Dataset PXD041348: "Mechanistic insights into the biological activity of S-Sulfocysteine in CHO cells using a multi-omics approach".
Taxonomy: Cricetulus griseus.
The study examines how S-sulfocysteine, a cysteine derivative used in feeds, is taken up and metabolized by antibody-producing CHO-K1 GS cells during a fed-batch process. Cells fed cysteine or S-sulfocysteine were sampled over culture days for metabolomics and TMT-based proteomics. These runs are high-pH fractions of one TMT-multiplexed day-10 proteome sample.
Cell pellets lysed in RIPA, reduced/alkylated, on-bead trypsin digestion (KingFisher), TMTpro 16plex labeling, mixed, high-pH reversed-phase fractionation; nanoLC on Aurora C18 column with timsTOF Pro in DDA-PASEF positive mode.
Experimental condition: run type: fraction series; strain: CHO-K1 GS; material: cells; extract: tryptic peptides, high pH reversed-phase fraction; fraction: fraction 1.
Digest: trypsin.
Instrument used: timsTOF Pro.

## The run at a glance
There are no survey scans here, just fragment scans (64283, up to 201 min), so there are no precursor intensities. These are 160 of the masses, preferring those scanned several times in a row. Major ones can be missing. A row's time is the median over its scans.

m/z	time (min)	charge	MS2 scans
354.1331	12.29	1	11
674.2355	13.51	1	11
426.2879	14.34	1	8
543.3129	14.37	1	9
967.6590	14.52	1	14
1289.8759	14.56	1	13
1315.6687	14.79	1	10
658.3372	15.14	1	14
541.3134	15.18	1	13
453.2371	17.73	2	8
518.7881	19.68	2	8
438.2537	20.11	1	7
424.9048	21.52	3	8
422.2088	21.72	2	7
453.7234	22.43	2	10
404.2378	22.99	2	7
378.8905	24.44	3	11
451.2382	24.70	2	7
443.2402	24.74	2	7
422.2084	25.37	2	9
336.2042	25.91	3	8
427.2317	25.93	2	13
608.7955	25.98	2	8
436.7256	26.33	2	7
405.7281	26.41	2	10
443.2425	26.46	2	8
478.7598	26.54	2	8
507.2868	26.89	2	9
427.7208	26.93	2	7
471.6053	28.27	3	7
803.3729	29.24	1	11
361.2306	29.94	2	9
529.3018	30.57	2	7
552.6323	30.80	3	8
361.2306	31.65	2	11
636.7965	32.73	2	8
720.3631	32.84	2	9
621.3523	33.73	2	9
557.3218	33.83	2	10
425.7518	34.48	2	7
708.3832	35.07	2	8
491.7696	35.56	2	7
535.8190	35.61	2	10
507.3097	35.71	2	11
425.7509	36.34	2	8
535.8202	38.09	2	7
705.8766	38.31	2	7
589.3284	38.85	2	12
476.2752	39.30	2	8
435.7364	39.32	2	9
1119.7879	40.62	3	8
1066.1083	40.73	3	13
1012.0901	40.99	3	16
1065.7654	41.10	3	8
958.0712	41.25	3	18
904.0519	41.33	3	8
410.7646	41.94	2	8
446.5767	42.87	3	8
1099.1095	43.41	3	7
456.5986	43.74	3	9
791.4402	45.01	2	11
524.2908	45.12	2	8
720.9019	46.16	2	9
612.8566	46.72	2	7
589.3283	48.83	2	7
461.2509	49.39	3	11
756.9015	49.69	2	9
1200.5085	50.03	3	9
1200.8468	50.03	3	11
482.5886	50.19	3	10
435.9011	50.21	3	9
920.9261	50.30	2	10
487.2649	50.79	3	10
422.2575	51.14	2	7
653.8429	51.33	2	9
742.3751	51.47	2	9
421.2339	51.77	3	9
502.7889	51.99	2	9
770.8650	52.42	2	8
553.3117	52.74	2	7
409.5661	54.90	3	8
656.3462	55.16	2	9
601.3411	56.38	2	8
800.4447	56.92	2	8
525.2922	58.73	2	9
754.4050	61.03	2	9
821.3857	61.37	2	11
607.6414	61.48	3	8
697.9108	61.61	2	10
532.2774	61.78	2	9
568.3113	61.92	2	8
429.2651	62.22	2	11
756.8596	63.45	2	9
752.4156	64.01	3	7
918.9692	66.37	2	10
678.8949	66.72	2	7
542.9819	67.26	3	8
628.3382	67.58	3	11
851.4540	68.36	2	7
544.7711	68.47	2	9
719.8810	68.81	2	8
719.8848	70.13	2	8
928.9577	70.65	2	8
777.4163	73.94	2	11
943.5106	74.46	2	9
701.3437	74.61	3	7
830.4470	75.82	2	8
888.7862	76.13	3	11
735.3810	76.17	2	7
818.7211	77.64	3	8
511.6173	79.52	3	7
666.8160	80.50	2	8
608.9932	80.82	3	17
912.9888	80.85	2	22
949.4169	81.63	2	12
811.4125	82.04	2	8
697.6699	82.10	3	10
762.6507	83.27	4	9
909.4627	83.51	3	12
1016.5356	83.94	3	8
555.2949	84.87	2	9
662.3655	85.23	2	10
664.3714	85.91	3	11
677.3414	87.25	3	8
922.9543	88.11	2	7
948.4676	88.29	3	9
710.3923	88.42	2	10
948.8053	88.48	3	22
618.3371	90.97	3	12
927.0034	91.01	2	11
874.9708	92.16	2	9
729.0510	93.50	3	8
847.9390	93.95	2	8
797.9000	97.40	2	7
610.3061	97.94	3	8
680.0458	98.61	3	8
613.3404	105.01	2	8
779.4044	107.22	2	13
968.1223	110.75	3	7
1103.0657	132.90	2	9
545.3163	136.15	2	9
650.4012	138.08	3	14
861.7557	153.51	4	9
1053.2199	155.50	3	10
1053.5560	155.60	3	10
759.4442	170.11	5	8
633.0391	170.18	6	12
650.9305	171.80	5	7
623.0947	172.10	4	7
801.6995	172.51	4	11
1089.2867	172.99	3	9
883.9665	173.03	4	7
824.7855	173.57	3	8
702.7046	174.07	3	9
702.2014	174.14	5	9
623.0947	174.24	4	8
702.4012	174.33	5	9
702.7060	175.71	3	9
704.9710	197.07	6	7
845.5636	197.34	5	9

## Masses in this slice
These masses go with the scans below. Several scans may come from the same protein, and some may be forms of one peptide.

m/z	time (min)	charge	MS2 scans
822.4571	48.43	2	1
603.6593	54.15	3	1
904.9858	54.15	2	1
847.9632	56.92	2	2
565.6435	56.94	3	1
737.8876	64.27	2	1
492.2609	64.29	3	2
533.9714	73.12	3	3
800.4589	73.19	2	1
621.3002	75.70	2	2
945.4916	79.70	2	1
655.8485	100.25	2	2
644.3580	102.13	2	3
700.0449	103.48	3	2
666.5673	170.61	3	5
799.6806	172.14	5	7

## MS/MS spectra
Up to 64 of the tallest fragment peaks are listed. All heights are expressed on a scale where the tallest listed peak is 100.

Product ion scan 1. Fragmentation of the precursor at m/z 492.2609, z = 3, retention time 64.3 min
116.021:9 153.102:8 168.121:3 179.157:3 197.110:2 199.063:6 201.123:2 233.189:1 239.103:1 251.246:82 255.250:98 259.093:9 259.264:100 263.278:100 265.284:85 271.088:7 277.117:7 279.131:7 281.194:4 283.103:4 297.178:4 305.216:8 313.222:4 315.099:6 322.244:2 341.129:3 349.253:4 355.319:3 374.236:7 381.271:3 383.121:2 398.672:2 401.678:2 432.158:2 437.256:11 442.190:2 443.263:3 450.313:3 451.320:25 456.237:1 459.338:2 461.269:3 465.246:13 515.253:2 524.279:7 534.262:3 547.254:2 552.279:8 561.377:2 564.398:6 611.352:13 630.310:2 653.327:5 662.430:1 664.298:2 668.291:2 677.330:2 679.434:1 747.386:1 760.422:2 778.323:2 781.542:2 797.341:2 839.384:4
Fragment ions:
451.320  y1+
564.398  y2+
679.434  y3+
465.246  b1+
552.279  b2+
534.262  b2-H2O+
437.256  a1+
524.279  a2+
653.327  a3+
305.216  cleaved tag
First choice: (tmtpro)-C(cam)SEDDLK(tmtpro) (90%)
Protein: RNA-binding protein 28 (Rbm28, A0A3L7IIC6)

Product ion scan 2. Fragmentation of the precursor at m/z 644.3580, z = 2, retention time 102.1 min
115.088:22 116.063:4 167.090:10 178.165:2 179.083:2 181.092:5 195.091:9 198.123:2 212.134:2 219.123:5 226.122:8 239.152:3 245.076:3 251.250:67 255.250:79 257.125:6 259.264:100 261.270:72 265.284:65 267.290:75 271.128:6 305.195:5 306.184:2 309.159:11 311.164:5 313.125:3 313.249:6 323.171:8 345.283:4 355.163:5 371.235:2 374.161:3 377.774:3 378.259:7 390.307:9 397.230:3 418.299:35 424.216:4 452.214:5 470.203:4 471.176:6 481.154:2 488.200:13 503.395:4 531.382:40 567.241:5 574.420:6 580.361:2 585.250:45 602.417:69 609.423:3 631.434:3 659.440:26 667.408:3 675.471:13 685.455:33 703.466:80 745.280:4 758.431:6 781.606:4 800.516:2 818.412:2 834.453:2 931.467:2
Fragment ions:
488.200  y4+
585.250  y5+
418.299  b1+
531.382  b2+
602.417  b3+
703.466  b4+
800.516  b5+
245.076  y2-H2O+
471.176  y4-NH3+
567.241  y5-H2O+
685.455  b4-H2O+
390.307  a1+
503.395  a2+
574.420  a3+
675.471  a4+
323.171  internal PPQ
355.163  internal PQE
424.216  internal TPPQ
452.214  internal PPQE
First choice: (tmtpro)-ILATPPQED (98%)
Protein: Transketolase (Tkt, G3GUU5)

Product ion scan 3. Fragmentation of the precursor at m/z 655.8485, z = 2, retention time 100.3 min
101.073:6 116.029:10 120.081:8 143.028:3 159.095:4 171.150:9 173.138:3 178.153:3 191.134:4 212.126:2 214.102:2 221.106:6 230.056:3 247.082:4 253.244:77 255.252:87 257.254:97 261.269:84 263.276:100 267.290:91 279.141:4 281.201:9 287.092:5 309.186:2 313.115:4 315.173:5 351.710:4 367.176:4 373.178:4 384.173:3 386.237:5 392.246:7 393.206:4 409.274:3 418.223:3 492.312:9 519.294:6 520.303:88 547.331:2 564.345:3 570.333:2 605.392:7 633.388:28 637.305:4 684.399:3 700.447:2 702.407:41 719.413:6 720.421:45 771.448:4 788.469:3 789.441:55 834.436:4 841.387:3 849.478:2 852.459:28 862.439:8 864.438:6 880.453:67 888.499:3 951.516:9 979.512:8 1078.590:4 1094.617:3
Fragment ions:
392.246  b1+
520.303  b2+
633.388  b3+
720.421  b4+
880.453  b5+
979.512  b6+
1078.590  b7+
702.407  b4-H2O+
862.439  b5-H2O+
492.312  a2+
605.392  a3+
852.459  a5+
First choice: (tmtpro)-SQLSC(cam)VVVD (99%)
Protein: Vesicle-fusing ATPase (NSF, P18708)

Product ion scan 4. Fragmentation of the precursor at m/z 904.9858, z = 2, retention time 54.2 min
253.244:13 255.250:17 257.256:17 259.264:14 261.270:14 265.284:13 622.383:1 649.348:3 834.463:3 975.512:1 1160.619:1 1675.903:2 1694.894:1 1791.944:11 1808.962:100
Fragment ions:
622.383  y3+
834.463  y5+
1160.619  y9+
649.348  b3+
975.512  b7+
1808.962  prec+
First choice: (tmtpro)-DTQPASAPDGK(tmtpro)N (90%)
Protein: RNA-binding protein 28 (Rbm28, A0A3L7IIC6)

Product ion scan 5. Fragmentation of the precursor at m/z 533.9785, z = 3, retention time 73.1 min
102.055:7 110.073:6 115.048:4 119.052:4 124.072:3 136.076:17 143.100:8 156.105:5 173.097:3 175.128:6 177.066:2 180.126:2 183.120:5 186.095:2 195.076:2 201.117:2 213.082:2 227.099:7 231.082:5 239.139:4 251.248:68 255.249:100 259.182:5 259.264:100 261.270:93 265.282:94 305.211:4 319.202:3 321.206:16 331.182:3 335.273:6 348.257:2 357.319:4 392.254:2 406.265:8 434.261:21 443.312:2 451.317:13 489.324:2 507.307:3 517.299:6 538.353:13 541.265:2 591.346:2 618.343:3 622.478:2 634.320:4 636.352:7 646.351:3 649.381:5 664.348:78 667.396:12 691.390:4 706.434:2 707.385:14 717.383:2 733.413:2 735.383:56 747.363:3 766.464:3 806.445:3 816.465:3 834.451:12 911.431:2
Fragment ions:
451.317  y1+
538.353  y2+
667.396  y3+
766.464  y4+
434.261  b1+
664.348  b3+
735.383  b4+
834.451  b5+
649.381  y3-H2O+
517.299  b2-H2O+
717.383  b4-H2O+
406.265  a1+
507.307  a2+
636.352  a3+
102.055  imm E
First choice: (tmtpro)-ETEAVVESK(tmtpro) (90%)
Protein: Peptidylglycine alpha-amidating monooxygenase (Pam, A0A8C2LX73)

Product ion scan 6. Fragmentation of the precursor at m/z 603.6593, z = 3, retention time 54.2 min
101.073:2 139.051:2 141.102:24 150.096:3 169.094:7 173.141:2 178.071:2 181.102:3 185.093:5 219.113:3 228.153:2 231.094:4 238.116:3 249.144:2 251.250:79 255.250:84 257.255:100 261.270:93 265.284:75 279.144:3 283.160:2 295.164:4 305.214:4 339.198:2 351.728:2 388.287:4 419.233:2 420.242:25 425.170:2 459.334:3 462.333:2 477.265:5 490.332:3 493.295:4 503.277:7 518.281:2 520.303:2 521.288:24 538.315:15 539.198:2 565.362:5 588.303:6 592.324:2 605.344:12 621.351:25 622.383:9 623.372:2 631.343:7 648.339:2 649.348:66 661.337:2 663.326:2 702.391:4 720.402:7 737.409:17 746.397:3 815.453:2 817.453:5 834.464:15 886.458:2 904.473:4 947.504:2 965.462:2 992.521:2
The same neutral mass as scan 4, at another charge and at about the same time. Recurring here: that scan's b3+, y3+ and y5+.
Fragment ions:
565.362  y2+
622.383  y3+
737.409  y4+
834.464  y5+
992.521  y7+
420.242  b1+
521.288  b2+
649.348  b3+
746.397  b4+
904.473  b6+
503.277  b2-H2O+
631.343  b3-H2O+
886.458  b6-H2O+
493.295  a2+
621.351  a3+
305.214  cleaved tag
First choice: (tmtpro)-DTQPASAPDGK(tmtpro)N (99%)
Protein: RNA-binding protein 28 (Rbm28, A0A3L7IIC6)

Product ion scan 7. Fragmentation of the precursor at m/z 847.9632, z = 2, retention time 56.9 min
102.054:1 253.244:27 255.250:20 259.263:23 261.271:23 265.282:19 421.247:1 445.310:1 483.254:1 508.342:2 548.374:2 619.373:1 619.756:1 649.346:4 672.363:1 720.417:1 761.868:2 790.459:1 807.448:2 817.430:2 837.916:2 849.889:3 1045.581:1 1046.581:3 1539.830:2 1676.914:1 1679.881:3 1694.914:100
Relative to scan 6, this peptide measures about 114.04 Da lighter. Shared peaks include that scan's b3+. Moved by the same mass: that scan's y3+ to 508.342 (y2+ here), y5+ to 720.417 (y4+ here).
Fragment ions:
508.342  y2+
720.417  y4+
1046.581  y8+
649.346  b3+
817.430  b5+
1694.914  prec+
First choice: (tmtpro)-DTQPASAPDGK(tmtpro) (90%)
Protein: RNA-binding protein 28 (Rbm28, A0A3L7IIC6)

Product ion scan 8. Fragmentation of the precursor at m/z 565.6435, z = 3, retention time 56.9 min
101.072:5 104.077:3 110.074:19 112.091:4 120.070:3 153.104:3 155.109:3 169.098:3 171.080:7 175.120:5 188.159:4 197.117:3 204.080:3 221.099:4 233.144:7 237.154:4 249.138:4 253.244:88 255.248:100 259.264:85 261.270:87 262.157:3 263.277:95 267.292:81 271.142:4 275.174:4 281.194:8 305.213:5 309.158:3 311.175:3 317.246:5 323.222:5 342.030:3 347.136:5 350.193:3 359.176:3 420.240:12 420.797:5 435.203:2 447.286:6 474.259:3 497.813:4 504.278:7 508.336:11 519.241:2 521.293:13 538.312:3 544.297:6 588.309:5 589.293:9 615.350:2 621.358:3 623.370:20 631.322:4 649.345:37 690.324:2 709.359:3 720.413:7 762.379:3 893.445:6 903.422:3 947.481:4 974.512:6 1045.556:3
Same neutral mass as scan 7, in a different charge state and at about the same time. Recurring here: that scan's b3+, y2+ and y4+.
Fragment ions:
508.336  y2+
623.370  y3+
720.413  y4+
420.240  b1+
521.293  b2+
649.345  b3+
621.358  a3+
101.072  imm Q
305.213  cleaved tag
First choice: (tmtpro)-DTQPASAPDGK(tmtpro) (90%)
Protein: RNA-binding protein 28 (Rbm28, A0A3L7IIC6)

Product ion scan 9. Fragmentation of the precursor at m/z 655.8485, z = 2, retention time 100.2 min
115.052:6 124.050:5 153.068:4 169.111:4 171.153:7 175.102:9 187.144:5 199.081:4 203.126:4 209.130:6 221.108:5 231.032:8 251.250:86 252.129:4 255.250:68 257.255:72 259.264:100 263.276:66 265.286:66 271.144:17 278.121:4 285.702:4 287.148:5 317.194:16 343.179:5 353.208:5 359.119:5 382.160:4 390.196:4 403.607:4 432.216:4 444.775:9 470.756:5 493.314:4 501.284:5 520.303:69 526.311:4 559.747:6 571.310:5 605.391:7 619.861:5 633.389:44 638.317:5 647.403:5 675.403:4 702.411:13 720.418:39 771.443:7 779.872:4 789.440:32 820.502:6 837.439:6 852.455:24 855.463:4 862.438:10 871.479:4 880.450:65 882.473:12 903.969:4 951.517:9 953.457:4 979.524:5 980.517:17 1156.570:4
The same precursor as scan 3 and at about the same time. Shared peaks include scan 3's b2+, b3+, b4+, b5+ and b6+.
Fragment ions:
520.303  b2+
633.389  b3+
720.418  b4+
880.450  b5+
979.524  b6+
702.411  b4-H2O+
862.438  b5-H2O+
605.391  a3+
852.455  a5+
951.517  a6+
First choice: (tmtpro)-SQLSC(cam)VVVD (95%)
Protein: Vesicle-fusing ATPase (NSF, P18708)

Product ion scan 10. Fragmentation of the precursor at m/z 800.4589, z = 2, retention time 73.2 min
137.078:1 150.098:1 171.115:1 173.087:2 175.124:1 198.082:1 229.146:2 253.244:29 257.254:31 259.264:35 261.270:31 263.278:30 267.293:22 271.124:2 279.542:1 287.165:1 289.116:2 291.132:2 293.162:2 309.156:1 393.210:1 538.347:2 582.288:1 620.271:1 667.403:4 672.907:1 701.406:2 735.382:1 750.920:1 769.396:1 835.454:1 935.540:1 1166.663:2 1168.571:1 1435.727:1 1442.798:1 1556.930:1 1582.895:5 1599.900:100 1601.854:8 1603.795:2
The same neutral mass as scan 5, at another charge and at about the same time. Recurring here: that scan's b4+, y2+ and y3+.
Fragment ions:
538.347  y2+
667.403  y3+
1166.663  y8+
735.382  b4+
1599.900  prec+
First choice: (tmtpro)-ETEAVVESK(tmtpro) (90%)
Protein: Peptidylglycine alpha-amidating monooxygenase (Pam, A0A8C2LX73)

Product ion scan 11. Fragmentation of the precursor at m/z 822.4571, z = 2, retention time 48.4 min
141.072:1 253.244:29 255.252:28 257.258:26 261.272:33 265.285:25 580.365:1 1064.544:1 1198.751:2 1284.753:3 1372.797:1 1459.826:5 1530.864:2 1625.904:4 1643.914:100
Fragment ions:
580.365  y2+
1372.797  y7+
1459.826  y8+
1530.864  y9+
1643.914  prec+
First choice: (ac)-AASSSGEK(tmtpro)EK(tmtpro) (90%)
Protein: Mediator of RNA polymerase II transcription subunit 4 (MED4, A0A8C2MIR8)

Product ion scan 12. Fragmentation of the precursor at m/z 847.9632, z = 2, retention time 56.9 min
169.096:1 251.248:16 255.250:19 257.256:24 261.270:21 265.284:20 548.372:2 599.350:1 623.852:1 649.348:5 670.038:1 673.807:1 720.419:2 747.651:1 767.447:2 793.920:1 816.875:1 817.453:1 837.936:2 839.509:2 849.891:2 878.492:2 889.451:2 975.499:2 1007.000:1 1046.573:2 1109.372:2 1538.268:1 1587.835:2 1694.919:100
Same precursor as scan 7 and at about the same time. The peaks in common include that scan's b3+, y4+ and y8+.
Fragment ions:
720.419  y4+
878.492  y6+
1046.573  y8+
649.348  b3+
817.453  b5+
975.499  b7+
1694.919  prec+
First choice: (tmtpro)-DTQPASAPDGK(tmtpro) (90%)
Protein: RNA-binding protein 28 (Rbm28, A0A3L7IIC6)

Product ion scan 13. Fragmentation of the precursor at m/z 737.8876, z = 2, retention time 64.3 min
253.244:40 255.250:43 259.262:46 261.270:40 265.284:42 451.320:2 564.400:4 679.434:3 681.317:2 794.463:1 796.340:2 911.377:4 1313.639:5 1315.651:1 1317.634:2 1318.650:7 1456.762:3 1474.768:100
Same neutral mass as scan 1, in a different charge state and at about the same time. The peaks in common include scan 1's y1+, y2+ and y3+.
Fragment ions:
451.320  y1+
564.400  y2+
679.434  y3+
794.463  y4+
681.317  b3+
796.340  b4+
911.377  b5+
1474.768  prec+
First choice: (tmtpro)-C(cam)SEDDLK(tmtpro) (90%)
Protein: RNA-binding protein 28 (Rbm28, A0A3L7IIC6)

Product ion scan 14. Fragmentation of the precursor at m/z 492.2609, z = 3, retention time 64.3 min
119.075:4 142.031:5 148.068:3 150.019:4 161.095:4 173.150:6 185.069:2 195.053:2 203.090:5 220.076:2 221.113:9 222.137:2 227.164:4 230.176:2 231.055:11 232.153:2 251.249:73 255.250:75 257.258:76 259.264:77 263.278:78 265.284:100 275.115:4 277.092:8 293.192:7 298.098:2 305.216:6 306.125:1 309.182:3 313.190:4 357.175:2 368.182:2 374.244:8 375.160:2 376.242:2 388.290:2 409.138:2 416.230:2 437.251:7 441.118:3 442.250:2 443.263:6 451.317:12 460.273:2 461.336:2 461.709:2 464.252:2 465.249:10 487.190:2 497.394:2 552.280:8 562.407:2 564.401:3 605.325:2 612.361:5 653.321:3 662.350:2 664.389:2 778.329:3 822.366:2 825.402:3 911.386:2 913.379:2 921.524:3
Same precursor as scan 1 and at about the same time. Recurring here: scan 1's b1+, b2+, y1+ and y2+.
Fragment ions:
451.317  y1+
564.401  y2+
465.249  b1+
552.280  b2+
911.386  b5+
778.329  b4-H2O+
437.251  a1+
653.321  a3+
305.216  cleaved tag
First choice: (tmtpro)-C(cam)SEDDLK(tmtpro) (90%)
Protein: RNA-binding protein 28 (Rbm28, A0A3L7IIC6)

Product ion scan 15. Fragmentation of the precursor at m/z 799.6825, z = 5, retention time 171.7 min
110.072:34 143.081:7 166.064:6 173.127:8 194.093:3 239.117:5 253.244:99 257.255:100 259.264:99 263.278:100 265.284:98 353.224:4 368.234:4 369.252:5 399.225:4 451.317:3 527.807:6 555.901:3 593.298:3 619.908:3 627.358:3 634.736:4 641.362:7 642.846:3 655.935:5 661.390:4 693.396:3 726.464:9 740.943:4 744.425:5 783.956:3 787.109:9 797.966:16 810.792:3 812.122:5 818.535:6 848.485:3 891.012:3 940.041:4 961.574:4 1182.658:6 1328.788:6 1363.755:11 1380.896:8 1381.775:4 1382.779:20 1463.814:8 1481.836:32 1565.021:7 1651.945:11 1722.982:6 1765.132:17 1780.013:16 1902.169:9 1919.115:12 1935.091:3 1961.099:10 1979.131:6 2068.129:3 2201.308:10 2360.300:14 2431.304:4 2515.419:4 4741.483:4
Fragment ions:
451.317  y1+
619.908  y5++
1380.896  y7+
726.464  y8++
1565.021  y9+
818.535  y10++
1765.132  y11+
1902.169  y12+
634.736  y12+++
527.807  b4++
1182.658  b5+
641.362  b6++
1382.779  b7+
1481.836  b8+
797.966  b9++
1651.945  b10+
1722.982  b11+
1780.013  b12+
940.041  b13++
787.109  b17+++
810.792  b18+++
848.485  b19+++
1463.814  b8-H2O+
110.072  imm H
First choice: (tmtpro)-SK(tmtpro)DDQVTVIGAGVTLHEALAAAELLK(tmtpro)K(tmtpro) (99%)
Protein: Transketolase (Tkt, G3GUU5)

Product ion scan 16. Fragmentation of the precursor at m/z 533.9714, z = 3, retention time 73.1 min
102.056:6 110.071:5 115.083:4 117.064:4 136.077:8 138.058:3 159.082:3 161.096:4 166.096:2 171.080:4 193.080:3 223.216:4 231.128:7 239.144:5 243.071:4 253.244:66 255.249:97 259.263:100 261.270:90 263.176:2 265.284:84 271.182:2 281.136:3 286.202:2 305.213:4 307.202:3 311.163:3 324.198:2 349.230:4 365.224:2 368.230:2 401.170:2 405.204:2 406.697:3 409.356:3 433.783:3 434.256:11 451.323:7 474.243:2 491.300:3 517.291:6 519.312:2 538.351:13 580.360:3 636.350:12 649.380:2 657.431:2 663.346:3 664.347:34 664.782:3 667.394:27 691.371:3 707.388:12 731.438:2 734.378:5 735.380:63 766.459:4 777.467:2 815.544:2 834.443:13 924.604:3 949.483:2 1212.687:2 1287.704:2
Same neutral mass as scan 10, in a different charge state and at about the same time. Recurring here: scan 10's b4+, y2+ and y3+.
Fragment ions:
451.323  y1+
538.351  y2+
667.394  y3+
766.459  y4+
434.256  b1+
664.347  b3+
735.380  b4+
834.443  b5+
649.380  y3-H2O+
517.291  b2-H2O+
636.350  a3+
707.388  a4+
102.056  imm E
305.213  cleaved tag
First choice: (tmtpro)-ETEAVVESK(tmtpro) (99%)
Protein: Peptidylglycine alpha-amidating monooxygenase (Pam, A0A8C2LX73)

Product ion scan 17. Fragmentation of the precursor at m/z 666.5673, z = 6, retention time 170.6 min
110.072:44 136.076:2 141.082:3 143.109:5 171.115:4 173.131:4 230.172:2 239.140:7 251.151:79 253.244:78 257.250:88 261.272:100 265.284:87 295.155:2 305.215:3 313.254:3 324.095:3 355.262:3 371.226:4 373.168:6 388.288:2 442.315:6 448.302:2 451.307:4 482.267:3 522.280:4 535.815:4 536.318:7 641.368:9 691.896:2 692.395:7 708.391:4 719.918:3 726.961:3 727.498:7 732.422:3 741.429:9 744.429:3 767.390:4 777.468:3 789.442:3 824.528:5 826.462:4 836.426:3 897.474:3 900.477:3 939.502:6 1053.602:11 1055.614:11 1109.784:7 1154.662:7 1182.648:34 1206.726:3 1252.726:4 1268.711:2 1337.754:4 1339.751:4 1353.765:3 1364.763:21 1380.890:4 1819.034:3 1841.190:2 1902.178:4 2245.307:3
The same neutral mass as scan 15, at another charge. Shared peaks include that scan's b5+, b6++, y7+ and y12+.
Fragment ions:
442.315  y2++
1109.784  y4+
1380.890  y7+
1902.178  y12+
1182.648  b5+
641.368  b6++
691.896  b7++
741.429  b8++
1364.763  b7-H2O+
732.422  b8-H2O++
789.442  b9-NH3++
1154.662  a5+
110.072  imm H
305.215  cleaved tag
First choice: (tmtpro)-SK(tmtpro)DDQVTVIGAGVTLHEALAAAELLK(tmtpro)K(tmtpro) (90%)
Protein: Transketolase (Tkt, G3GUU5)

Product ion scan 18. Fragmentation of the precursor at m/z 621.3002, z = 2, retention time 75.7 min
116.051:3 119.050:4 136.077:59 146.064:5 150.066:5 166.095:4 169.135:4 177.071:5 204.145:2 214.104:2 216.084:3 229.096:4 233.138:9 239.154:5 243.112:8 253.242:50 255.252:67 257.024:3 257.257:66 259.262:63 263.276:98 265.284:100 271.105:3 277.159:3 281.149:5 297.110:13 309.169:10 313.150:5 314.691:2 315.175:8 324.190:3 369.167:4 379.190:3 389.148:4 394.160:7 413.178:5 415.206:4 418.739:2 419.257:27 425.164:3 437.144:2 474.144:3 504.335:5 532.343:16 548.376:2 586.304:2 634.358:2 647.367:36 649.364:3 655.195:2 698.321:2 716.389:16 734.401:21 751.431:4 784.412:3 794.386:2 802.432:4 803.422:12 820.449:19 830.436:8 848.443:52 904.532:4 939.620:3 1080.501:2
Fragment ions:
297.110  y2+
394.160  y3+
419.257  b1+
532.343  b2+
647.367  b3+
734.401  b4+
848.443  b5+
716.389  b4-H2O+
830.436  b5-H2O+
820.449  a5+
136.077  imm Y
First choice: (tmtpro)-NIDSNPYD (99%)
Protein: Vesicle-fusing ATPase (NSF, P18708)

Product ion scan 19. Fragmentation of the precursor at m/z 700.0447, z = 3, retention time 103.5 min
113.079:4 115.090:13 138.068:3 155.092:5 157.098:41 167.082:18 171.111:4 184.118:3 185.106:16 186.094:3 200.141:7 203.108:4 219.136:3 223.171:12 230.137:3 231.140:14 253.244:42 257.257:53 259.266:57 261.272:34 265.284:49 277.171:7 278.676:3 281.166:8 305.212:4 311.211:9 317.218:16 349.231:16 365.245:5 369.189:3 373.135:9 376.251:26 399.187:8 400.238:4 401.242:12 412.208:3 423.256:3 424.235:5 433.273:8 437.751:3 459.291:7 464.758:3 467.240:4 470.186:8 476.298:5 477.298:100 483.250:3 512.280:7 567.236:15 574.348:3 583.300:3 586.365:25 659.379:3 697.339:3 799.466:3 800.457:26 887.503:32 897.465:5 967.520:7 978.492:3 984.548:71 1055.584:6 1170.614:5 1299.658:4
Fragment ions:
586.365  y5+
800.457  y7+
887.503  y8+
984.548  y9+
1055.584  y10+
1170.614  y11+
1299.658  y12+
376.251  b1+
477.298  b2+
574.348  b3+
799.466  b5+
967.520  y9-NH3+
459.291  b2-H2O+
373.135  internal QED
399.187  internal PSVD
470.186  internal PQED
305.212  cleaved tag
First choice: (tmtpro)-ATPPQEDAPSVDIANIR (99%)
Protein: Transketolase (Tkt, G3GUU5)

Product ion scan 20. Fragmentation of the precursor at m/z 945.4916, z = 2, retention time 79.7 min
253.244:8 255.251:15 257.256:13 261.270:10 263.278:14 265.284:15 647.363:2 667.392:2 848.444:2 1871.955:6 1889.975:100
Fragment ions:
667.392  y3+
647.363  b3+
848.444  b5+
1889.975  prec+
First choice: (tmtpro)-NIDSNPYDTDK(tmtpro) (90%)
Protein: Vesicle-fusing ATPase (NSF, P18708)

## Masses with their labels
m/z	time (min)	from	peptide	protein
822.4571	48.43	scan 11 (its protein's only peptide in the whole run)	(ac)-AASSSGEK(tmtpro)EK(tmtpro)	MED4 (rests on one peptide)
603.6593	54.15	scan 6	(tmtpro)-DTQPASAPDGK(tmtpro)N	Rbm28
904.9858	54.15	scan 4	(tmtpro)-DTQPASAPDGK(tmtpro)N	Rbm28
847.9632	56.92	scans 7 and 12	(tmtpro)-DTQPASAPDGK(tmtpro)	Rbm28
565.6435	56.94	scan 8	(tmtpro)-DTQPASAPDGK(tmtpro)	Rbm28
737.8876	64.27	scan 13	(tmtpro)-C(cam)SEDDLK(tmtpro)	Rbm28
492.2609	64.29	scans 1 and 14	(tmtpro)-C(cam)SEDDLK(tmtpro)	Rbm28
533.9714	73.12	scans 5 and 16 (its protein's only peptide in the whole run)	(tmtpro)-ETEAVVESK(tmtpro)	Pam (rests on one peptide)
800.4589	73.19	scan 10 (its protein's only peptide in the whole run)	(tmtpro)-ETEAVVESK(tmtpro)	Pam (rests on one peptide)
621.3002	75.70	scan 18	(tmtpro)-NIDSNPYD	NSF
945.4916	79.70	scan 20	(tmtpro)-NIDSNPYDTDK(tmtpro)	NSF
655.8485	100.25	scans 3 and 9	(tmtpro)-SQLSC(cam)VVVD	NSF
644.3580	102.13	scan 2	(tmtpro)-ILATPPQED	Tkt
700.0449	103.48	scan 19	(tmtpro)-ATPPQEDAPSVDIANIR	Tkt
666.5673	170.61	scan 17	(tmtpro)-SK(tmtpro)DDQVTVIGAGVTLHEALAAAELLK(tmtpro)K(tmtpro)	Tkt
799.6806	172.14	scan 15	(tmtpro)-SK(tmtpro)DDQVTVIGAGVTLHEALAAAELLK(tmtpro)K(tmtpro)	Tkt

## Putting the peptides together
- Scans 1, 4, 6, 7, 8, 12, 13 and 14: 3 peptides of RNA-binding protein 28 (Rbm28, A0A3L7IIC6). These scans cover residues 125-131 and 197-208 of its 779 residues.
- Scans 2, 15, 17 and 19: 3 peptides of Transketolase (Tkt, G3GUU5). These scans cover residues 284-302 and 498-524 of its 623 residues.
- Scans 3, 9, 18 and 20: 3 peptides of Vesicle-fusing ATPase (NSF, P18708). These scans cover residues 106-116 and 595-603 of its 744 residues.